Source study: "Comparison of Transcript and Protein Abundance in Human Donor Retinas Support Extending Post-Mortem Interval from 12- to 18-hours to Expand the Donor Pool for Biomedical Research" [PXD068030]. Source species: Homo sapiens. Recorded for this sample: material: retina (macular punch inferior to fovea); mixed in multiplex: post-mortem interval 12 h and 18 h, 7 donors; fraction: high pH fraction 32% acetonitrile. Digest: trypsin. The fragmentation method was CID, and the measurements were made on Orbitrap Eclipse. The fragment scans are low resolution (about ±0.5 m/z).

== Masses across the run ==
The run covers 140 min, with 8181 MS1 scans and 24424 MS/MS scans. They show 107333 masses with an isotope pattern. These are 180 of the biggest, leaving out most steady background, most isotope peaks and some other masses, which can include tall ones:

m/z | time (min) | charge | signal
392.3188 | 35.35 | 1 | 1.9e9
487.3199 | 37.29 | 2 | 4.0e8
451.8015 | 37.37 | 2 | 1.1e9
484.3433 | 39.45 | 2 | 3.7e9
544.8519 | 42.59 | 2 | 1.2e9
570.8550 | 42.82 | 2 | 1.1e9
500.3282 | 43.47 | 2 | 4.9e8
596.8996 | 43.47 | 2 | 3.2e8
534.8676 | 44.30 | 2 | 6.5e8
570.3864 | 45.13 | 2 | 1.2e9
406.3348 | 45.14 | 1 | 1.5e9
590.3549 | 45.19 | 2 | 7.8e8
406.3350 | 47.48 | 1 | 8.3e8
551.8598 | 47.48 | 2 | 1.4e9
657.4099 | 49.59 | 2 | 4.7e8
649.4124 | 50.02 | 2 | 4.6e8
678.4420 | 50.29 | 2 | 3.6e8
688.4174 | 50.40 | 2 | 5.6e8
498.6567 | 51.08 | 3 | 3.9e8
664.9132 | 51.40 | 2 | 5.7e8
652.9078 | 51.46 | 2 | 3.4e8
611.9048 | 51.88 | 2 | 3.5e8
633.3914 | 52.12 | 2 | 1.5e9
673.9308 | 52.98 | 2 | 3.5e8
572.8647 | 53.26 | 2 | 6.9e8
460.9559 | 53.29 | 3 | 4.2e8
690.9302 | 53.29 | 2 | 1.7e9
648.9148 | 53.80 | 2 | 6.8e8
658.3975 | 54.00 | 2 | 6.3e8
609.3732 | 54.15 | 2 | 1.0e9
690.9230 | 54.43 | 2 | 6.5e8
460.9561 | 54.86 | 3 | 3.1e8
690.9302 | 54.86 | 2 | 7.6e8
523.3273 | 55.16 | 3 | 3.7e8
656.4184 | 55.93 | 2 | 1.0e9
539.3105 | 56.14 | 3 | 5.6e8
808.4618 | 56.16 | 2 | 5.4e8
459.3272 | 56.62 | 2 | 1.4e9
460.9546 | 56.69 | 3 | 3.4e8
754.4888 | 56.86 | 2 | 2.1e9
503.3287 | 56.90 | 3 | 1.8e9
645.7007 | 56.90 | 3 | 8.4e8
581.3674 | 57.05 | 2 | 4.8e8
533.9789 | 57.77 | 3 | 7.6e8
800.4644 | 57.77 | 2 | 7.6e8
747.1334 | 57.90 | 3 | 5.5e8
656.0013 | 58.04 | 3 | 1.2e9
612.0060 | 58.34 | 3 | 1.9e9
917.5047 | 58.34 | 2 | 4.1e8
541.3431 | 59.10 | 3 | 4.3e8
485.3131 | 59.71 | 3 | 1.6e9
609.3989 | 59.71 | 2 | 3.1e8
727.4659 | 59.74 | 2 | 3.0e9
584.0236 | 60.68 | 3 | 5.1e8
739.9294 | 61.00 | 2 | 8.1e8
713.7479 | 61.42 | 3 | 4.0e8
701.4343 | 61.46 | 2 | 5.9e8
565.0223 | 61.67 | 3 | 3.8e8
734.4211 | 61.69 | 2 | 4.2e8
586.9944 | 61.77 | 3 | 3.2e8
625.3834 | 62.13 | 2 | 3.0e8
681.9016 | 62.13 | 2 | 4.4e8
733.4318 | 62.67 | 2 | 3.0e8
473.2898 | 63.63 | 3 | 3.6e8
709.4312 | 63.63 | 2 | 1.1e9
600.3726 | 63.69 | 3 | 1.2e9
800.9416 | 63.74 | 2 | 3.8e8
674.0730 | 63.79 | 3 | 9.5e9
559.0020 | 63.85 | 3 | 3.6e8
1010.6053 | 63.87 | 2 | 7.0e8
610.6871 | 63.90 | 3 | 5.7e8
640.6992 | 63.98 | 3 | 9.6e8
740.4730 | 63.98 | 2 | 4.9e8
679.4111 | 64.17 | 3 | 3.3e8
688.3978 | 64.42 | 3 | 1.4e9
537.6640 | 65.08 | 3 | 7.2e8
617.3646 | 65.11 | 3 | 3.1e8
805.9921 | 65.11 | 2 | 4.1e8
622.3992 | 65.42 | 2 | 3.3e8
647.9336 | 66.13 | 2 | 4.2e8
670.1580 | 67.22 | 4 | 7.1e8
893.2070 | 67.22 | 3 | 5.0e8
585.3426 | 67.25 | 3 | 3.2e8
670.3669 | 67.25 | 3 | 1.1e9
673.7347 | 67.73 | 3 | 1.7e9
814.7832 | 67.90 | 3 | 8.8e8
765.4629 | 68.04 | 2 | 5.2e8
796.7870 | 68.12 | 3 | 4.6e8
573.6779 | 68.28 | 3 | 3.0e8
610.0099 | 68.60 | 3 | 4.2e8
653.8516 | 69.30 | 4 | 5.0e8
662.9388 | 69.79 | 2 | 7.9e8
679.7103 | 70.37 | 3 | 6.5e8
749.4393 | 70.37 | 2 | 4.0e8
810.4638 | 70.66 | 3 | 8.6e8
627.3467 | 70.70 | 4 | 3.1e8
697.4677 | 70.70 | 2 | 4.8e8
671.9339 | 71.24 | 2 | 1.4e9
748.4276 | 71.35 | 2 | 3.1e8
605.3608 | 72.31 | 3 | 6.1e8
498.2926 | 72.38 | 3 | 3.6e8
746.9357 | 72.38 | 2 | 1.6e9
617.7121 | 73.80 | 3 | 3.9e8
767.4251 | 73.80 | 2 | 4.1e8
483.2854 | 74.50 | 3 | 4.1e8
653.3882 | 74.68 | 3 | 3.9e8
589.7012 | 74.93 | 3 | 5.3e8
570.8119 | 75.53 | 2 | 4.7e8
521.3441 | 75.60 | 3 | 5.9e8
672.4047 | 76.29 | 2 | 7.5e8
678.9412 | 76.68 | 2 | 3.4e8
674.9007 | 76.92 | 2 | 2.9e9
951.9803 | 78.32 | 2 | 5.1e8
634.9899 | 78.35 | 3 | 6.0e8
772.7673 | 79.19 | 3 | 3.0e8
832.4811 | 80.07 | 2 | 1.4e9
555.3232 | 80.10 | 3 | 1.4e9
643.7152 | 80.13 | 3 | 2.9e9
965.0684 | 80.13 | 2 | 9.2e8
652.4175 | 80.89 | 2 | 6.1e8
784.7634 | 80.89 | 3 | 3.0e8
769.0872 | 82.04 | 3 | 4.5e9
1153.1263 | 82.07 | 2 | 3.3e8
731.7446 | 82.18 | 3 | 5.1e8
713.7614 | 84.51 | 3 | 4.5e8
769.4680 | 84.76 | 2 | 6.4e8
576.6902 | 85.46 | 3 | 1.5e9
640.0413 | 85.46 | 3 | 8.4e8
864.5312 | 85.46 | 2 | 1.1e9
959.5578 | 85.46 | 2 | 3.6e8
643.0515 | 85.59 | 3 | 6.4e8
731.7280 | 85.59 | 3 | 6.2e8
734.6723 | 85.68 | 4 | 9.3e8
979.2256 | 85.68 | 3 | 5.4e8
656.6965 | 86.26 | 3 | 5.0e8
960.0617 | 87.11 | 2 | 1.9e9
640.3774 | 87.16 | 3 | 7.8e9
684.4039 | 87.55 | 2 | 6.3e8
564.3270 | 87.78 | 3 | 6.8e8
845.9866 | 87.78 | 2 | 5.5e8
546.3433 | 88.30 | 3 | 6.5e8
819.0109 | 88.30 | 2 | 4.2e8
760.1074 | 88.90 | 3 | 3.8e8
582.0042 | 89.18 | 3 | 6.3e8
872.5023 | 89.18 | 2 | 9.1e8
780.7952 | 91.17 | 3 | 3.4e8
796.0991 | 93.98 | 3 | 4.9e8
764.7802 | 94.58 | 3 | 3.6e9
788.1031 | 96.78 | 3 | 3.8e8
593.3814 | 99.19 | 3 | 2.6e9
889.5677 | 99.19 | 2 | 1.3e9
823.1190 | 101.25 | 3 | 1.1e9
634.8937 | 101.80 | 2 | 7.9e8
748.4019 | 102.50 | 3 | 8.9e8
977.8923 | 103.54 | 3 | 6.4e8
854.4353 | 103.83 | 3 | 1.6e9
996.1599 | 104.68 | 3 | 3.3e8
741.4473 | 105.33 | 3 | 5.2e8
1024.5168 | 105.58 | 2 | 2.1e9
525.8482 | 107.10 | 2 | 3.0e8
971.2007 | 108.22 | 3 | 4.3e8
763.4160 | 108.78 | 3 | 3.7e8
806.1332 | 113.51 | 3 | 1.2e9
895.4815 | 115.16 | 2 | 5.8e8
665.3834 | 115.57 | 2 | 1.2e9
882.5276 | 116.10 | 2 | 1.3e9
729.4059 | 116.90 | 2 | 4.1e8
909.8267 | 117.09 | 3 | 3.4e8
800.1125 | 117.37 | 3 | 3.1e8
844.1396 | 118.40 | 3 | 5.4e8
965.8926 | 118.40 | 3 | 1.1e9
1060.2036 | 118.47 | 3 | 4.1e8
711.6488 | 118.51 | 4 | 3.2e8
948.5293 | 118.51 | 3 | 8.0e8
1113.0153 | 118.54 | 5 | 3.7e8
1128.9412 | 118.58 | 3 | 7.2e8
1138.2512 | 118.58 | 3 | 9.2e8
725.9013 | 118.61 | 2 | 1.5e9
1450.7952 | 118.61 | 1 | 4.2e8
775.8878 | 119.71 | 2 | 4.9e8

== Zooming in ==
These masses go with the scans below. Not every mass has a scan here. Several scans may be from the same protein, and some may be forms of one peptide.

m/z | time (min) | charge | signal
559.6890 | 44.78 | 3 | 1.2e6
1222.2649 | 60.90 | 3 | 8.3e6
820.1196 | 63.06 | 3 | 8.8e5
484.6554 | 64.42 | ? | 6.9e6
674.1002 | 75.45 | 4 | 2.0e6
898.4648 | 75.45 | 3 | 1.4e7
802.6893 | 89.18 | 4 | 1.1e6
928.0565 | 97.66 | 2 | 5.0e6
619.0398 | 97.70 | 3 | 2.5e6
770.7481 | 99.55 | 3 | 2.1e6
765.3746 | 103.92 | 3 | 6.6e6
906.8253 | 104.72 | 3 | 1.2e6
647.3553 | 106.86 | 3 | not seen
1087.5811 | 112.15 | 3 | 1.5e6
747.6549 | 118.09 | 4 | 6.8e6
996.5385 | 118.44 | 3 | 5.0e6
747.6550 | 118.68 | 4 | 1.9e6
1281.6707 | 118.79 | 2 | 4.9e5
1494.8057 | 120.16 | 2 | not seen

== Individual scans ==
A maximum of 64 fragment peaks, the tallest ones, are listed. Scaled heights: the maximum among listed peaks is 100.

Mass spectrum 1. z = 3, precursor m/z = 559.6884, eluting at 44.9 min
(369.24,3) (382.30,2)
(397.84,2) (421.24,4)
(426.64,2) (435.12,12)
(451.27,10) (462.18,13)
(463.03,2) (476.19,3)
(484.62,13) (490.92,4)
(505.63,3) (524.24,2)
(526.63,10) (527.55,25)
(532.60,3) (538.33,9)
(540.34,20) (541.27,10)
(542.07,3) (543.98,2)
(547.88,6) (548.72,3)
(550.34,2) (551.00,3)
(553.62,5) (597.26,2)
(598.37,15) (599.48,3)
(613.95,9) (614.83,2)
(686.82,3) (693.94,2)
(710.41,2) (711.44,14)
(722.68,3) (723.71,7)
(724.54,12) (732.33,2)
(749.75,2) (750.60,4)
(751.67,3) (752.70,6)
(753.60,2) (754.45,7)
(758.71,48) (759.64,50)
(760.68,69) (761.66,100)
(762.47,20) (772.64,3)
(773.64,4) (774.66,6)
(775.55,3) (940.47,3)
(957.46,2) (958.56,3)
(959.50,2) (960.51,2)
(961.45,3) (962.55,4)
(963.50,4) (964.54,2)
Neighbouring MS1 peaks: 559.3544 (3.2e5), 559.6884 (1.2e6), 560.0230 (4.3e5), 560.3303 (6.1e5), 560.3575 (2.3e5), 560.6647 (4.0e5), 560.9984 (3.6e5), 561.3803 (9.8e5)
Fragment annotation:
ion	m/z
y1 +K[TMTpro]	451.27
y2 +F	598.37
y4 +GV	754.45
y6 +GE	940.47
b5^2	540.34
b6^2 +F	613.95
y2+i	599.48
Possible identities: {"[TMTpro]-K[TMTpro]GEGVFK[TMTpro]": 0.90}

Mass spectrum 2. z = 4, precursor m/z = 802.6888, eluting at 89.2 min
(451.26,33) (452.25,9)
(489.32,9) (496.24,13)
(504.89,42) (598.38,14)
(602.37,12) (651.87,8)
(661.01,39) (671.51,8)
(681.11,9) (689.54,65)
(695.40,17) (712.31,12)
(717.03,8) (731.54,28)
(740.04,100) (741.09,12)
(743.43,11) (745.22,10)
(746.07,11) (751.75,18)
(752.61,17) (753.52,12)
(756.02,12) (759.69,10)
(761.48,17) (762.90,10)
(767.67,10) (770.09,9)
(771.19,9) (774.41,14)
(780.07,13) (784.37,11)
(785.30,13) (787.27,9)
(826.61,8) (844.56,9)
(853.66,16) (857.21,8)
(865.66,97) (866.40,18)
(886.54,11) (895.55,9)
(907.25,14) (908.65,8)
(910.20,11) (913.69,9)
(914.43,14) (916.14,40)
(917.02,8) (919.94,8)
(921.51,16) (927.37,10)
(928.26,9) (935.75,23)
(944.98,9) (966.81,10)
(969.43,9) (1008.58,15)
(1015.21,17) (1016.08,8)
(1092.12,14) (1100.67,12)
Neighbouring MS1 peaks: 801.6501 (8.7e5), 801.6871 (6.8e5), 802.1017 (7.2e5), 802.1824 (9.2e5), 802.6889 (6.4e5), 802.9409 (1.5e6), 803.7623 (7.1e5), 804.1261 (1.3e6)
Fragment annotation:
ion	m/z
y1 +K[TMTpro]	451.26
y2 +F	598.38
y3 +N	712.31
y9^2	661.01
y10^2 +G	689.54
y11^2 +T	740.04
y13^2 +NL	853.66
y14^2 +L	910.20
y15^2 +L	966.81
y16^2 +P	1015.21
b5	921.51
b13^2	865.66
b14^2 +T	916.14
y9-H2O^2	651.87
y6^2 or b6^2	504.89
b3 or y3-NH3	695.40
y6 or b6	1008.58
y18^2 or b18^2	1100.67
Possible identities: {"[TMTpro]-M[Oxidation]ENILSGNPLLNLTGPSQPQANFK[TMTpro]": 0.99}

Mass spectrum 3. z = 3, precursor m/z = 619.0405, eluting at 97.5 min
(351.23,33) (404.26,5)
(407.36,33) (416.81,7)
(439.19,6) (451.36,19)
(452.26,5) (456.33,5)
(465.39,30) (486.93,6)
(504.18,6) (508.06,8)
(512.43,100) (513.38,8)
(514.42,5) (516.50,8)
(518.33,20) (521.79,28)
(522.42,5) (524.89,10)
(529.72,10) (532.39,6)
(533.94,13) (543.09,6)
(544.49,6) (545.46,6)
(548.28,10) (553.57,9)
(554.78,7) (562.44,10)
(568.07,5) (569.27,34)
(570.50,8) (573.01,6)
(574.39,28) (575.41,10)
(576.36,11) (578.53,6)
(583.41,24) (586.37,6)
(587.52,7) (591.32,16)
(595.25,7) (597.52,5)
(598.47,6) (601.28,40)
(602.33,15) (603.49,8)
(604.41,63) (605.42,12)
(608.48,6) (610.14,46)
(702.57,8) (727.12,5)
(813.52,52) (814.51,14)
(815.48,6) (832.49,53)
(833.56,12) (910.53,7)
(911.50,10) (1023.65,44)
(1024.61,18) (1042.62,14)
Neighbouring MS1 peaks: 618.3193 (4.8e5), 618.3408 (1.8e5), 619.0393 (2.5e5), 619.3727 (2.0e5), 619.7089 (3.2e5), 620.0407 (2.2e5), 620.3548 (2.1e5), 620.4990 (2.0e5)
Fragment annotation:
ion	m/z
y7	813.52
y7^2	407.36
y9 +PL	1023.65
y9^2	512.43
b3 +[TMTpro]-LSV	604.41
b4^2 +P	351.23
b5 +M	832.49
b6^2 +P	465.39
b7 +L	1042.62
b7^2	521.79
b11^2	727.12
b3-H2O	586.37
b6-H2O	911.50
a3	576.36
b3+i	605.42
b5+i	833.56
y9+i	1024.61
Possible identities: {"[TMTpro]-LSVPMPLPTVLLDR": 0.90}

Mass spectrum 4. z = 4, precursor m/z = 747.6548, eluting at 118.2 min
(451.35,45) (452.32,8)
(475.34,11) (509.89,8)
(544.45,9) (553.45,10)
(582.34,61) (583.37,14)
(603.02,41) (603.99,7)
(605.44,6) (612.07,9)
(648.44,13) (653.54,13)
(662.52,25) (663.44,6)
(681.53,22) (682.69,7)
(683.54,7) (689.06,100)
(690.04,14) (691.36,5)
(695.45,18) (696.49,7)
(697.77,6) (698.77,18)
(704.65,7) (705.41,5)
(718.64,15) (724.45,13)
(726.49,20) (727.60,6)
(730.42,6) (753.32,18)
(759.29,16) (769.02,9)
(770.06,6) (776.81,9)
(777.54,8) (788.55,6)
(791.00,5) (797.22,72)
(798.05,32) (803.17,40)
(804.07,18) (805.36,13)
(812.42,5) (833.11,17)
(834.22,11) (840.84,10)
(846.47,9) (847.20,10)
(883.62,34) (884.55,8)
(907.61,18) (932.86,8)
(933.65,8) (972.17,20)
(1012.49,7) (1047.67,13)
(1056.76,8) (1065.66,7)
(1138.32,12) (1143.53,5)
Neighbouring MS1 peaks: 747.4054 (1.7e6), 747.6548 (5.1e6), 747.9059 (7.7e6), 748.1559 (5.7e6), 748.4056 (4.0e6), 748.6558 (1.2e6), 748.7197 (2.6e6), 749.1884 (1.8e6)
Fragment annotation:
ion	m/z
y1 +K[TMTpro]	451.35
y2 +M	582.34
y3 +I	695.45
y10^2	769.02
y11^2 +G	797.22
y12^2 +A	833.11
y13^2 +T	883.62
b12^2	726.49
b13^2 +T	776.81
b14^2 +A	812.42
b18^2	1065.66
b11-H2O^2	689.06
b19-H2O^2	1138.32
y1+i	452.32
y2+i	583.37
y3+i	696.49
Possible identities: {"[TMTpro]-SMVILTSSVTAGTAEEFTYIMK[TMTpro]": 0.99}

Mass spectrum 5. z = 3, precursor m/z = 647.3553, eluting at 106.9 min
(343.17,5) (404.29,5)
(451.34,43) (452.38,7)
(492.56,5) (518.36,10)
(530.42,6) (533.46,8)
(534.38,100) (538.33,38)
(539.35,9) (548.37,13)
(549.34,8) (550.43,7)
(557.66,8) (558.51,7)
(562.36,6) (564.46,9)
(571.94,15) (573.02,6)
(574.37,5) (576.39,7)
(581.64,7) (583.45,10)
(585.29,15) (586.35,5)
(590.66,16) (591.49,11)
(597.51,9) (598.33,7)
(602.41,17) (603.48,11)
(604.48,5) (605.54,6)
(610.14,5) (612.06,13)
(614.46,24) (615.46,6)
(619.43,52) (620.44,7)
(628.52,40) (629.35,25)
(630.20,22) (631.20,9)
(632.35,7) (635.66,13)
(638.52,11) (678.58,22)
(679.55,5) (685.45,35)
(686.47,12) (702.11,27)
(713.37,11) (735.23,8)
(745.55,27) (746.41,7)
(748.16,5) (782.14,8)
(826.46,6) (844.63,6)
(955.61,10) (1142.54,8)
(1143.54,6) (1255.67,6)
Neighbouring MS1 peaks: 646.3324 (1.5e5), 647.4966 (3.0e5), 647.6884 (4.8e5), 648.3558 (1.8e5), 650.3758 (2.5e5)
Fragment annotation:
ion	m/z
y1 +K[TMTpro]	451.34
y2 +S	538.33
y3 +F	685.45
y7^2	557.66
y8^2 +L	614.46
y9^2 +Q	678.58
y10^2 +I	735.23
b5	585.29
b6 +Q	713.37
b7 +L	826.46
b10 +MNA	1142.54
b10^2	571.94
b11 +I	1255.67
b11^2	628.52
b12^2 +F	702.11
b13^2 +S	745.55
b11-H2O^2	619.43
y1+i	452.38
y2+i	539.35
b5+i	586.35
y3+i	686.47
b10+i	1143.54
Possible identities: {"EDQVIQLMNAIFSK[TMTpro]": 0.99}

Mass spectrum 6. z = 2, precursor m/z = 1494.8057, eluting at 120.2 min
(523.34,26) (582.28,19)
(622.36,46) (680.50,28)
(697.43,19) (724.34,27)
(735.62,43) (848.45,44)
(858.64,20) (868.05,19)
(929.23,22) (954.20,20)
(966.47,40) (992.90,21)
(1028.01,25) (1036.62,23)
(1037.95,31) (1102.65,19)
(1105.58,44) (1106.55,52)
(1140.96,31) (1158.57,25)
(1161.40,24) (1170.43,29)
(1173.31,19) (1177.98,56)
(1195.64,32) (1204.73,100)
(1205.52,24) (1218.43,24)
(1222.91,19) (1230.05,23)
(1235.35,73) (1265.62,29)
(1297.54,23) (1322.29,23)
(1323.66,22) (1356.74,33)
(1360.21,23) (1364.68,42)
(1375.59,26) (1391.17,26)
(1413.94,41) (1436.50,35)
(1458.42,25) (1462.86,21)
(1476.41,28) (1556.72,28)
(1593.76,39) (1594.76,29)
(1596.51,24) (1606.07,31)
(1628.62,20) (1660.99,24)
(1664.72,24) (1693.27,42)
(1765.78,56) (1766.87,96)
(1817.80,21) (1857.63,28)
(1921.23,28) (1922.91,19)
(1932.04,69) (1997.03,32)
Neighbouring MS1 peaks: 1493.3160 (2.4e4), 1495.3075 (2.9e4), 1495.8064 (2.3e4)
Fragment annotation:
ion	m/z
y2 +MK[TMTpro]	582.28
y4 +YI	858.64
y6 +FT	1106.55
y8 +EE	1364.68
y11 +GTA	1593.76
y12 +A	1664.72
y13 +T	1765.78
b2 +[TMTpro]-SM	523.34
b3 +V	622.36
b5 +IL	848.45
b7 +TS	1036.62
b10 +SVT	1323.66
b8-H2O	1105.58
b9-H2O	1204.73
y11+i	1594.76
Possible identities: {"[TMTpro]-SMVILTSSVTAGTAEEFTYIMK[TMTpro] as its M+1 isotope": 0.99}

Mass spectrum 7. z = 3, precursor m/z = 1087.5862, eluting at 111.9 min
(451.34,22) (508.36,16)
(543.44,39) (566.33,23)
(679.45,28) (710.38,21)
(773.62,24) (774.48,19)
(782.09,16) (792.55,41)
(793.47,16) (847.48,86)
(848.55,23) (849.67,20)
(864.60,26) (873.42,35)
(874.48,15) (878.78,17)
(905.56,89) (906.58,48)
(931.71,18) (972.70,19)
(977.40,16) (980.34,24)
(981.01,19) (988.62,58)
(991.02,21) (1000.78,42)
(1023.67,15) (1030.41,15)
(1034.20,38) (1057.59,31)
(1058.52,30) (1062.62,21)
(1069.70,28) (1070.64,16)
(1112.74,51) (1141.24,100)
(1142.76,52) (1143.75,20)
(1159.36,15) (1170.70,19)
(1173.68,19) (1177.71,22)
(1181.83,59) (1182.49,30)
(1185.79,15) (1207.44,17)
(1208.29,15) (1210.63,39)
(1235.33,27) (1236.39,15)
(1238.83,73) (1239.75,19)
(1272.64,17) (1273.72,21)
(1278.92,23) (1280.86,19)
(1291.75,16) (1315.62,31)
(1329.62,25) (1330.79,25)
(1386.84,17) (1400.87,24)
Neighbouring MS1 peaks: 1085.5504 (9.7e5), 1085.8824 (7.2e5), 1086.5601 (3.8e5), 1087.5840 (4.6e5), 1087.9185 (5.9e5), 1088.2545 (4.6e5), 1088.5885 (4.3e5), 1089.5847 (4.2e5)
Fragment annotation:
ion	m/z
y1 +K[TMTpro]	451.34
y2 +D	566.33
y3 +L	679.45
y4 +L	792.55
y6 +PV	988.62
y7^2 +P	543.44
y8 +G	1142.76
y10 +DE	1386.84
y17^2	1159.36
b6	847.48
b8 +PI	1057.59
b9 +L	1170.70
b10 +C[Carbamidomethyl]	1330.79
b13^2 +SYF	864.60
b19^2	1185.79
b20^2 +V	1235.33
b21^2 +L	1291.75
b12-H2O^2	782.09
y4+i	793.47
b6+i	848.55
y8+i	1143.75
Possible identities: {"[TMTpro]-GPTSSIPILC[Carbamidomethyl]SYFFDEGPPVLLDK[TMTpro]": 0.99}

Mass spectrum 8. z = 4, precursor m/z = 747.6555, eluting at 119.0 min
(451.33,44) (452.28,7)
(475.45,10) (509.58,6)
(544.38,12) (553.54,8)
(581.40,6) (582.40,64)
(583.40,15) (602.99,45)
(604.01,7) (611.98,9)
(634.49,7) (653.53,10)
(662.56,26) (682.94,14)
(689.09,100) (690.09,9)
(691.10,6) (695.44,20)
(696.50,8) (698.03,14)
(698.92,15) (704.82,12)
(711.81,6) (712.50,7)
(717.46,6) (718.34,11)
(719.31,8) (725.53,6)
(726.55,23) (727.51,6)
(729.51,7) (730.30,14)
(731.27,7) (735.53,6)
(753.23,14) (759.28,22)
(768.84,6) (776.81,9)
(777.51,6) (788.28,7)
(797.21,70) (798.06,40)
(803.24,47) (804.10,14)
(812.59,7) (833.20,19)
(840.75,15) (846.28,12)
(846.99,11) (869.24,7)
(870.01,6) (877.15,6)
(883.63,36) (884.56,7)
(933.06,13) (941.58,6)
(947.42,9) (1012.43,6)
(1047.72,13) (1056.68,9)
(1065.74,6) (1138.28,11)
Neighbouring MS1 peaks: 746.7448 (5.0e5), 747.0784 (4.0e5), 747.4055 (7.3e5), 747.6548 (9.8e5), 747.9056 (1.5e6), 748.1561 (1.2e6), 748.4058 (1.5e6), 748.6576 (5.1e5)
The same precursor as scan 4. Shared peaks include scan 4's b14^2, b18^2, y1, y2, y3, y11^2, y12^2 and y13^2.
Fragment annotation:
ion	m/z
y1 +K[TMTpro]	451.33
y2 +M	582.40
y3 +I	695.44
y8^2	682.94
y11^2 +GTA	797.21
y12^2 +A	833.20
y13^2 +T	883.63
y14^2 +V	933.06
b4	735.53
b11^2	698.03
b12^2 +G	726.55
b13^2 +T	776.81
b14^2 +A	812.59
b15^2 +E	877.15
b18^2 +EFT	1065.74
b11-H2O^2	689.09
b18-H2O^2	1056.68
b19-H2O^2	1138.28
y1+i	452.28
y2+i	583.40
y3+i	696.50
Possible identities: {"[TMTpro]-SMVILTSSVTAGTAEEFTYIMK[TMTpro]": 0.99}

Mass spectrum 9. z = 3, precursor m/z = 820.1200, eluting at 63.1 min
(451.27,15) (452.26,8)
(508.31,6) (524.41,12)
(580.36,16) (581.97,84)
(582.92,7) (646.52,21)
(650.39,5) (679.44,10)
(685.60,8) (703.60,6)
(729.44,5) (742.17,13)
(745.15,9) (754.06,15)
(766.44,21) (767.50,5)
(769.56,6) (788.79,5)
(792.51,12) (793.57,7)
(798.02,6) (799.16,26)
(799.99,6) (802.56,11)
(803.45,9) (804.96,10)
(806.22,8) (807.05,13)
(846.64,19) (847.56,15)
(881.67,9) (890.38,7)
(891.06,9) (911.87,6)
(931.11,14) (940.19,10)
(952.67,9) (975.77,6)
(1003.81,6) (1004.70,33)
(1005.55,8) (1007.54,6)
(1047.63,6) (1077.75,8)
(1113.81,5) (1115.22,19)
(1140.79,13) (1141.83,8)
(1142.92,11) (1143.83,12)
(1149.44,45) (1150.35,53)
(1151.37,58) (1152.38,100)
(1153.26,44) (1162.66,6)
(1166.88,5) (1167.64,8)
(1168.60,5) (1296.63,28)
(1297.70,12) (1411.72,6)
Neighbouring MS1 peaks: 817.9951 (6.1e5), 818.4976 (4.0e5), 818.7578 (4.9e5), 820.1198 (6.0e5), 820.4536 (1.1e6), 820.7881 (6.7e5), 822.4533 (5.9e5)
Fragment annotation:
ion	m/z
y1 +K[TMTpro]	451.27
y2 +E	580.36
y3 +V	679.44
y4 +S	766.44
y5 +W	952.67
y8 +GGT	1167.64
y9 +E	1296.63
y10 +N[Deamidated]	1411.72
b3 +[TMTpro]-FYK[TMTpro]	1047.63
b3^2	524.41
b4 +N[Deamidated]	1162.66
b4^2	581.97
b5^2 +E	646.52
b7^2 +GG	703.60
b8^2 +T	754.06
b10^2 +WS	890.38
b11^2 +V	940.19
b12^2 +E	1004.70
b8-H2O^2	745.15
b10-H2O^2	881.67
b11-H2O^2	931.11
y4+i	767.50
y8+i	1168.60
y9+i	1297.70
Possible identities: {"[TMTpro]-FYK[TMTpro]N[Deamidated]EGGTWSVEK[TMTpro]": 0.99}

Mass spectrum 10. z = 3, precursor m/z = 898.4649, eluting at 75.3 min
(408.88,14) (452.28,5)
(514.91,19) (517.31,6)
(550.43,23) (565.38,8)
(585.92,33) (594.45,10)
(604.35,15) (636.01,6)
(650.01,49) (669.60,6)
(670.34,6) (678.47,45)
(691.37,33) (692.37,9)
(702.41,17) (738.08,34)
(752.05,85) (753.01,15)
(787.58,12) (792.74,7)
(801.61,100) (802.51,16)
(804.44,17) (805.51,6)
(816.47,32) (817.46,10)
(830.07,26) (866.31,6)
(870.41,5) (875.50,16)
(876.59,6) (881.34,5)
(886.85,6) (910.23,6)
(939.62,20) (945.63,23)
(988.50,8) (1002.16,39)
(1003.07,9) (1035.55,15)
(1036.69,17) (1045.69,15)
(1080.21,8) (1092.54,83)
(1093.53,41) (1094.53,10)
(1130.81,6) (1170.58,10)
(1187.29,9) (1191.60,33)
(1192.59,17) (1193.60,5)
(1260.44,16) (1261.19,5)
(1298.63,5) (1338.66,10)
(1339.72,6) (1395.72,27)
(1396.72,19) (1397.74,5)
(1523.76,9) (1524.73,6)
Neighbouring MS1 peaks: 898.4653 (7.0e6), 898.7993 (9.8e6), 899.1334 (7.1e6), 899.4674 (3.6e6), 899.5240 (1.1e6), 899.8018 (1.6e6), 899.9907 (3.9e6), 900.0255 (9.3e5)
Fragment annotation:
ion	m/z
y4	517.31
y5 +S	604.35
y6 +S	691.37
y7 +L	804.44
y8 +A	875.50
y9 +C[Carbamidomethyl]	1035.55
y10 +G	1092.54
y11 +V	1191.60
y12 +F	1338.66
y12^2	670.34
y13 +G	1395.72
y14 +Q	1523.76
y18^2	939.62
b1 +[TMTpro]-F	452.28
b2 +L	565.38
b3 +H	702.41
b4 +N	816.47
b4^2	408.88
b6^2 +PD	514.91
b7^2 +A	550.43
b8 +A	1170.58
b8^2	585.92
b9 +Q	1298.63
b9^2	650.01
b10^2 +G	678.47
b11^2 +F	752.05
b12^2 +V	801.61
b13^2 +G	830.07
b14^2 +C[Carbamidomethyl]	910.23
b15^2 +A	945.63
b16^2 +L	1002.16
b17^2 +S	1045.69
b21^2	1260.44
b17-H2O^2	1036.69
b18-H2O^2	1080.21
b20-H2O^2	1187.29
y6+i	692.37
y7+i	805.51
b4+i	817.46
y8+i	876.59
y10+i	1093.53
y11+i	1192.59
y12+i	1339.72
y13+i	1396.72
y14+i	1524.73
Possible identities: {"[TMTpro]-FLHNPDAAQGFVGC[Carbamidomethyl]ALSSTIQR": 0.99}

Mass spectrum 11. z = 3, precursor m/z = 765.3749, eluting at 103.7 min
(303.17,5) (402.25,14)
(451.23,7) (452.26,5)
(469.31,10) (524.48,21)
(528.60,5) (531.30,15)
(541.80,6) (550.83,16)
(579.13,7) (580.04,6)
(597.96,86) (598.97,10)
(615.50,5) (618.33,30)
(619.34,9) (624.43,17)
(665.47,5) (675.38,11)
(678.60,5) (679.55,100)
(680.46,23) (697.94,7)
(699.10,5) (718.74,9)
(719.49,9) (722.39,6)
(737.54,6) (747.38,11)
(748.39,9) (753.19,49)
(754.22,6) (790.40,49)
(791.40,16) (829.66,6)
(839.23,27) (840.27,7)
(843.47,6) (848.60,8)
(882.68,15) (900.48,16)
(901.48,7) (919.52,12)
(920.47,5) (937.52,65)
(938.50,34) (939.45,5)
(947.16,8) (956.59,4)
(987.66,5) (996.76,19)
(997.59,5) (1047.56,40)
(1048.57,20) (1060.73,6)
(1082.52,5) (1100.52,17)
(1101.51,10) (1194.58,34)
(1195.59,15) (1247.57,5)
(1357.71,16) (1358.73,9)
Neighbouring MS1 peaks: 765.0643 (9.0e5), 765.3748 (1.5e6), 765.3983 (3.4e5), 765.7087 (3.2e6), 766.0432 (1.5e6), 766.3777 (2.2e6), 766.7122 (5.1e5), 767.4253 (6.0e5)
Fragment annotation:
ion	m/z
y2 +QR	303.17
y3 +V	402.25
y4 +E	531.30
y5 +S	618.33
y6 +G	675.38
y7 +N[Deamidated]	790.40
y8 +F	937.52
y8^2	469.31
y9 +Y	1100.52
y9^2	550.83
y10 +F	1247.57
y10^2	624.43
y11^2 +F	697.94
b4	843.47
b5 +G	900.48
b6 +F	1047.56
b6^2	524.48
b7 +F	1194.58
b7^2	597.96
b8 +Y	1357.71
b8^2	679.55
b9^2 +F	753.19
b11^2 +N[Deamidated]G	839.23
b12^2 +S	882.68
b13^2 +E	947.16
b14^2 +V	996.76
b15^2 +Q	1060.73
y9-H2O	1082.52
y9-H2O^2	541.80
b14-H2O^2	987.66
y5+i	619.34
y7+i	791.40
b5+i	901.48
y8+i	938.50
b6+i	1048.57
y9+i	1101.51
b7+i	1195.59
b8+i	1358.73
Possible identities: {"[TMTpro]-FLDYGFFYFN[Deamidated]GSEVQR": 0.98}

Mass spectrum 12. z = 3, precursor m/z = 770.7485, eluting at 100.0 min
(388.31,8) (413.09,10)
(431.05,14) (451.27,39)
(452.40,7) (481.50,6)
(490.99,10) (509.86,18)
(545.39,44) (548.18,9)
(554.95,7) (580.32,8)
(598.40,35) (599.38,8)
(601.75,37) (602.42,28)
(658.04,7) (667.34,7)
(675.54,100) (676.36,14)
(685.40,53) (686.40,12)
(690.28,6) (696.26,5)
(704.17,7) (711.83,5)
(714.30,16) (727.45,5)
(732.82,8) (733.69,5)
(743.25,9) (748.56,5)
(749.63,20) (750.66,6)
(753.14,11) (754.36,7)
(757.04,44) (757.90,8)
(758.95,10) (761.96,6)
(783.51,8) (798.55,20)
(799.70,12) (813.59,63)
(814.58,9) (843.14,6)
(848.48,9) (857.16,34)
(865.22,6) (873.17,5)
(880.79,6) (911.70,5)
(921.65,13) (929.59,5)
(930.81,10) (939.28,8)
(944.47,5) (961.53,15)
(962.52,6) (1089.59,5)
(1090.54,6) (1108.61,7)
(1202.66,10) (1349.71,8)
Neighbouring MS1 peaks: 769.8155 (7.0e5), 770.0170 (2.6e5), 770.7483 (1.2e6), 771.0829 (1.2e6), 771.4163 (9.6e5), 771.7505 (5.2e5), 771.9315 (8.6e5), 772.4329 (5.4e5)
Fragment annotation:
ion	m/z
y1 +K[TMTpro]	451.27
y2 +M[Oxidation]	598.40
y3 +S	685.40
y4 +L	798.55
y5 +Y	961.53
y5^2	481.50
y6 +F	1108.61
y6^2	554.95
b7^2	509.86
b8 +A	1089.59
b8^2	545.39
b9 +L	1202.66
b9^2	601.75
b10 +F	1349.71
b10^2	675.54
b11^2 +Y	757.04
b12^2 +L	813.59
b13^2 +S	857.16
b14^2 +M[Oxidation]	930.81
y2-H2O	580.32
y5-NH3	944.47
y6-H2O	1090.54
b14-H2O^2	921.65
y1+i	452.40
y2+i	599.38
y3+i	686.40
y4+i	799.70
y5+i	962.52
Possible identities: {"[TMTpro]-NNDALDAALFYLSM[Oxidation]K[TMTpro]": 0.99}

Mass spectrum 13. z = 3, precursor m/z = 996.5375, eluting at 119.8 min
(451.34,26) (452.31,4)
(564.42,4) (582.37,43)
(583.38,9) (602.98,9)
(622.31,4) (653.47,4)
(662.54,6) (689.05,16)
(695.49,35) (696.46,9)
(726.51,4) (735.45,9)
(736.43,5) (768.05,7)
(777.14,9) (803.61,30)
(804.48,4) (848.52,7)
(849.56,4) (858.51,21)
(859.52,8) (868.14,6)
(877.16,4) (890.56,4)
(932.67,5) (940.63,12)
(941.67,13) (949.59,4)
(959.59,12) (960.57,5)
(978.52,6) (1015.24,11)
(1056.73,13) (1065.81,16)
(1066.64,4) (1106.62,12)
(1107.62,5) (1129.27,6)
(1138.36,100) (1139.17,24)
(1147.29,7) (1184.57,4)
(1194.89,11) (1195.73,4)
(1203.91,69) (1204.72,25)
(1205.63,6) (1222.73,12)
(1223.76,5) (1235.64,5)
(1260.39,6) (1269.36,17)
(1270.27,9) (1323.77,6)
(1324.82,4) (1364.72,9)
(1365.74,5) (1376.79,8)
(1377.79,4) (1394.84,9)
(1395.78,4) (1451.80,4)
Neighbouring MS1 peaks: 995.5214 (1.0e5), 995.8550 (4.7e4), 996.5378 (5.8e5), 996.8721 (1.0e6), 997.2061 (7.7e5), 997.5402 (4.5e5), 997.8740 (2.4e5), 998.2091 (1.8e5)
Same neutral mass as scan 4, at another charge, but 2 min later. The peaks in common include that scan's b12^2, b13^2, b18^2, y1, y2 and y3.
Fragment annotation:
ion	m/z
y1 +K[TMTpro]	451.34
y2 +M	582.37
y3 +I	695.49
y4 +Y	858.51
y5 +T	959.59
y6 +F	1106.62
y7 +E	1235.64
y8 +E	1364.72
b3 +[TMTpro]-SMV	622.31
b4 +I	735.45
b5 +L	848.52
b6 +T	949.59
b9 +SSV	1222.73
b10 +T	1323.77
b11 +A	1394.84
b12 +G	1451.80
b12^2	726.51
b13^2 +T	777.14
b15^2 +AE	877.16
b16^2 +E	941.67
b17^2 +F	1015.24
b18^2 +T	1065.81
b19^2 +Y	1147.29
b20^2 +I	1203.91
b21^2 +M	1269.36
y2-H2O	564.42
b11-H2O	1376.79
b11-H2O^2	689.05
b13-H2O^2	768.05
b14-H2O^2	803.61
b15-H2O^2	868.14
b18-H2O^2	1056.73
b19-H2O^2	1138.36
b20-H2O^2	1194.89
y1+i	452.31
y2+i	583.38
y3+i	696.46
b4+i	736.43
b5+i	849.56
y4+i	859.52
y5+i	960.57
y6+i	1107.62
b9+i	1223.76
b10+i	1324.82
y8+i	1365.74
b11-H2O+i	1377.79
b11+i	1395.78
Possible identities: {"[TMTpro]-SMVILTSSVTAGTAEEFTYIMK[TMTpro]": 0.99}

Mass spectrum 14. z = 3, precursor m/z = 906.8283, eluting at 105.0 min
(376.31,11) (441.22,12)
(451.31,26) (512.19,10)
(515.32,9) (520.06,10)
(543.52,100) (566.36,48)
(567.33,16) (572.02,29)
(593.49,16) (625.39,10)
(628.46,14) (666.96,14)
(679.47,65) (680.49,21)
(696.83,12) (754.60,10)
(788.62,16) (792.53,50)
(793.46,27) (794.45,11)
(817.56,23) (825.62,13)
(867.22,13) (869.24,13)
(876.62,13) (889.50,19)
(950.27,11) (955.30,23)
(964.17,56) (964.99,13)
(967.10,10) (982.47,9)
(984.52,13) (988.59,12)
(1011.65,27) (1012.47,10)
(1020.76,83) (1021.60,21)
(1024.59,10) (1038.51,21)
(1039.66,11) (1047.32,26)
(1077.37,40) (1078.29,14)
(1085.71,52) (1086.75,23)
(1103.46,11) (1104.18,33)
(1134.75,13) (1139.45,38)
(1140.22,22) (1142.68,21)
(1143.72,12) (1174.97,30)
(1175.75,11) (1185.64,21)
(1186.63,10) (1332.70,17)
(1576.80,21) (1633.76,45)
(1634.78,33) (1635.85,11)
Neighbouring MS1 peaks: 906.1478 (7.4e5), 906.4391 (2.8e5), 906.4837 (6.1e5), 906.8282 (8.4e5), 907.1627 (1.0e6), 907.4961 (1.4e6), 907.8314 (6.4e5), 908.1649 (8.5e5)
Compared with scan 7, this peptide measures about 542.27 Da lighter. Shared peaks include that scan's y1, y2, y3, y4, y6, y7^2 and y8. Moved by the same mass, divided by the ion's charge: scan 7's b8 to 515.32 (b2 here), b9 to 628.46 (b3 here), b13^2 to 593.49 (b7^2 here), b20^2 to 964.17 (b14^2 here), b21^2 to 1020.76 (b15^2 here).
Fragment annotation:
ion	m/z
y1 +K[TMTpro]	451.31
y2 +D	566.36
y3 +L	679.47
y4 +L	792.53
y6 +PV	988.59
y7 +P	1085.71
y7^2	543.52
y8 +G	1142.68
y8^2	572.02
b2 +[TMTpro]-PI	515.32
b3 +L	628.46
b6 +C[Carbamidomethyl]SY	1038.51
b7 +F	1185.64
b7^2	593.49
b8 +F	1332.70
b10 +DE	1576.80
b11 +G	1633.76
b11^2	817.56
b14^2 +PPV	964.17
b15^2 +L	1020.76
b16^2 +L	1077.37
b17^2 +D	1134.75
b15-H2O^2	1011.65
b4 or b10^2	788.62
y2+i	567.33
y3+i	680.49
y4+i	793.46
b6+i	1039.66
y7+i	1086.75
y8+i	1143.72
b7+i	1186.63
b11+i	1634.78
Possible identities: {"[TMTpro]-PILC[Carbamidomethyl]SYFFDEGPPVLLDK[TMTpro]": 0.99}

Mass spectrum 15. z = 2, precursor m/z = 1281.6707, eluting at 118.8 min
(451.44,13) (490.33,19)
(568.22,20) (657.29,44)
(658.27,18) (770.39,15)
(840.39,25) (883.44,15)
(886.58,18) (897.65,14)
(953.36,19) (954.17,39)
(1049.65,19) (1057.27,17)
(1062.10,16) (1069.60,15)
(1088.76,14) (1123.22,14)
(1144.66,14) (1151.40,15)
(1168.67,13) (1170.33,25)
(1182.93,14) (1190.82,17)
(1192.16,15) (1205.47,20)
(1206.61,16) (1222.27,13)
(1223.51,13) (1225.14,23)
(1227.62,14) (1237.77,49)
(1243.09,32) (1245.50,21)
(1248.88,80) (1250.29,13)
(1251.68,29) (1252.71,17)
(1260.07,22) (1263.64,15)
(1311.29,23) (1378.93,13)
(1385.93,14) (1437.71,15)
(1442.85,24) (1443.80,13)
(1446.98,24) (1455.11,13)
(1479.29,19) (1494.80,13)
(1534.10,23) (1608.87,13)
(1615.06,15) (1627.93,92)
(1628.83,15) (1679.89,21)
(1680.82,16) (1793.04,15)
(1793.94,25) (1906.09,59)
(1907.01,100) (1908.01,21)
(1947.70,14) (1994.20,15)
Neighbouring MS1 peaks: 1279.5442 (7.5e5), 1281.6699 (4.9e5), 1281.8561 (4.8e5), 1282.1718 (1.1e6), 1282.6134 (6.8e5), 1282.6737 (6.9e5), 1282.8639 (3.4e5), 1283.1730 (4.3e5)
Fragment annotation:
ion	m/z
y6	657.29
y7 +I	770.39
y8 +L	883.44
b5	886.58
b7 +DS	1088.76
b8 +Y	1251.68
b10 +DQ	1494.80
b11 +N	1608.87
b12 +A	1679.89
b13 +L	1793.04
b14 +I	1906.09
y6+i	658.27
b8+i	1252.71
b12+i	1680.82
Possible identities: {"[TMTpro]-LLEILDSYDQNALISFFDAA": 0.80, "something else": 0.20}

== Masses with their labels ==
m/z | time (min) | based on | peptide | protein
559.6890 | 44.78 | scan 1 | [TMTpro]-K[TMTpro]GEGVFK[TMTpro] | BBS7
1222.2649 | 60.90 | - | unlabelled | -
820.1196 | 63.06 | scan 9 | [TMTpro]-FYK[TMTpro]N[Deamidated]EGGTWSVEK[TMTpro] | SELENBP1
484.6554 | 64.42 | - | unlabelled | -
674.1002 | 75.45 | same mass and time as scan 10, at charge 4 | [TMTpro]-FLHNPDAAQGFVGC[Carbamidomethyl]ALSSTIQR | SELENBP1
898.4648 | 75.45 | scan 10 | [TMTpro]-FLHNPDAAQGFVGC[Carbamidomethyl]ALSSTIQR | SELENBP1
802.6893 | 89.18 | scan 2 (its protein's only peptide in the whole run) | [TMTpro]-M[Oxidation]ENILSGNPLLNLTGPSQPQANFK[TMTpro] | CWC15 (rests on one peptide)
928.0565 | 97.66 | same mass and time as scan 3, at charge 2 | [TMTpro]-LSVPMPLPTVLLDR | DMXL2
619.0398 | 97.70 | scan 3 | [TMTpro]-LSVPMPLPTVLLDR | DMXL2
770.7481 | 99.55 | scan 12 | [TMTpro]-NNDALDAALFYLSM[Oxidation]K[TMTpro] | DMXL2
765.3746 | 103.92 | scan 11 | [TMTpro]-FLDYGFFYFN[Deamidated]GSEVQR | SYNJ1
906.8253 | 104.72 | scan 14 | [TMTpro]-PILC[Carbamidomethyl]SYFFDEGPPVLLDK[TMTpro] | RBP3
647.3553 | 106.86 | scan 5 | EDQVIQLMNAIFSK[TMTpro] | RPN2
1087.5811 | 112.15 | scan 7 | [TMTpro]-GPTSSIPILC[Carbamidomethyl]SYFFDEGPPVLLDK[TMTpro] | RBP3
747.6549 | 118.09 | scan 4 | [TMTpro]-SMVILTSSVTAGTAEEFTYIMK[TMTpro] | RBP3
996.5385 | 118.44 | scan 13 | [TMTpro]-SMVILTSSVTAGTAEEFTYIMK[TMTpro] | RBP3
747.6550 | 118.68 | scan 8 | [TMTpro]-SMVILTSSVTAGTAEEFTYIMK[TMTpro] | RBP3
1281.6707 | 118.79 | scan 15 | [TMTpro]-LLEILDSYDQNALISFFDAA (uncertain) | BBS7, if the peptide is right
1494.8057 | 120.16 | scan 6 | [TMTpro]-SMVILTSSVTAGTAEEFTYIMK[TMTpro] as its M+1 isotope | RBP3

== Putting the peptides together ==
- Scans 3 and 12: 2 peptides of DmX-like protein 2 (DMXL2, Q8TDJ6). These scans cover residues 480-493 and 1660-1674 of its 3036 residues.
- Scans 4, 6, 7, 8, 13 and 14: 3 peptides of Retinol-binding protein 3 (RBP3, P10745). These scans cover residues 1087-1110 and 1138-1159 of its 1247 residues.
- Scans 9 and 10: 2 peptides of Methanethiol oxidase (SELENBP1, Q13228). These scans cover residues 255-289 of its 472 residues.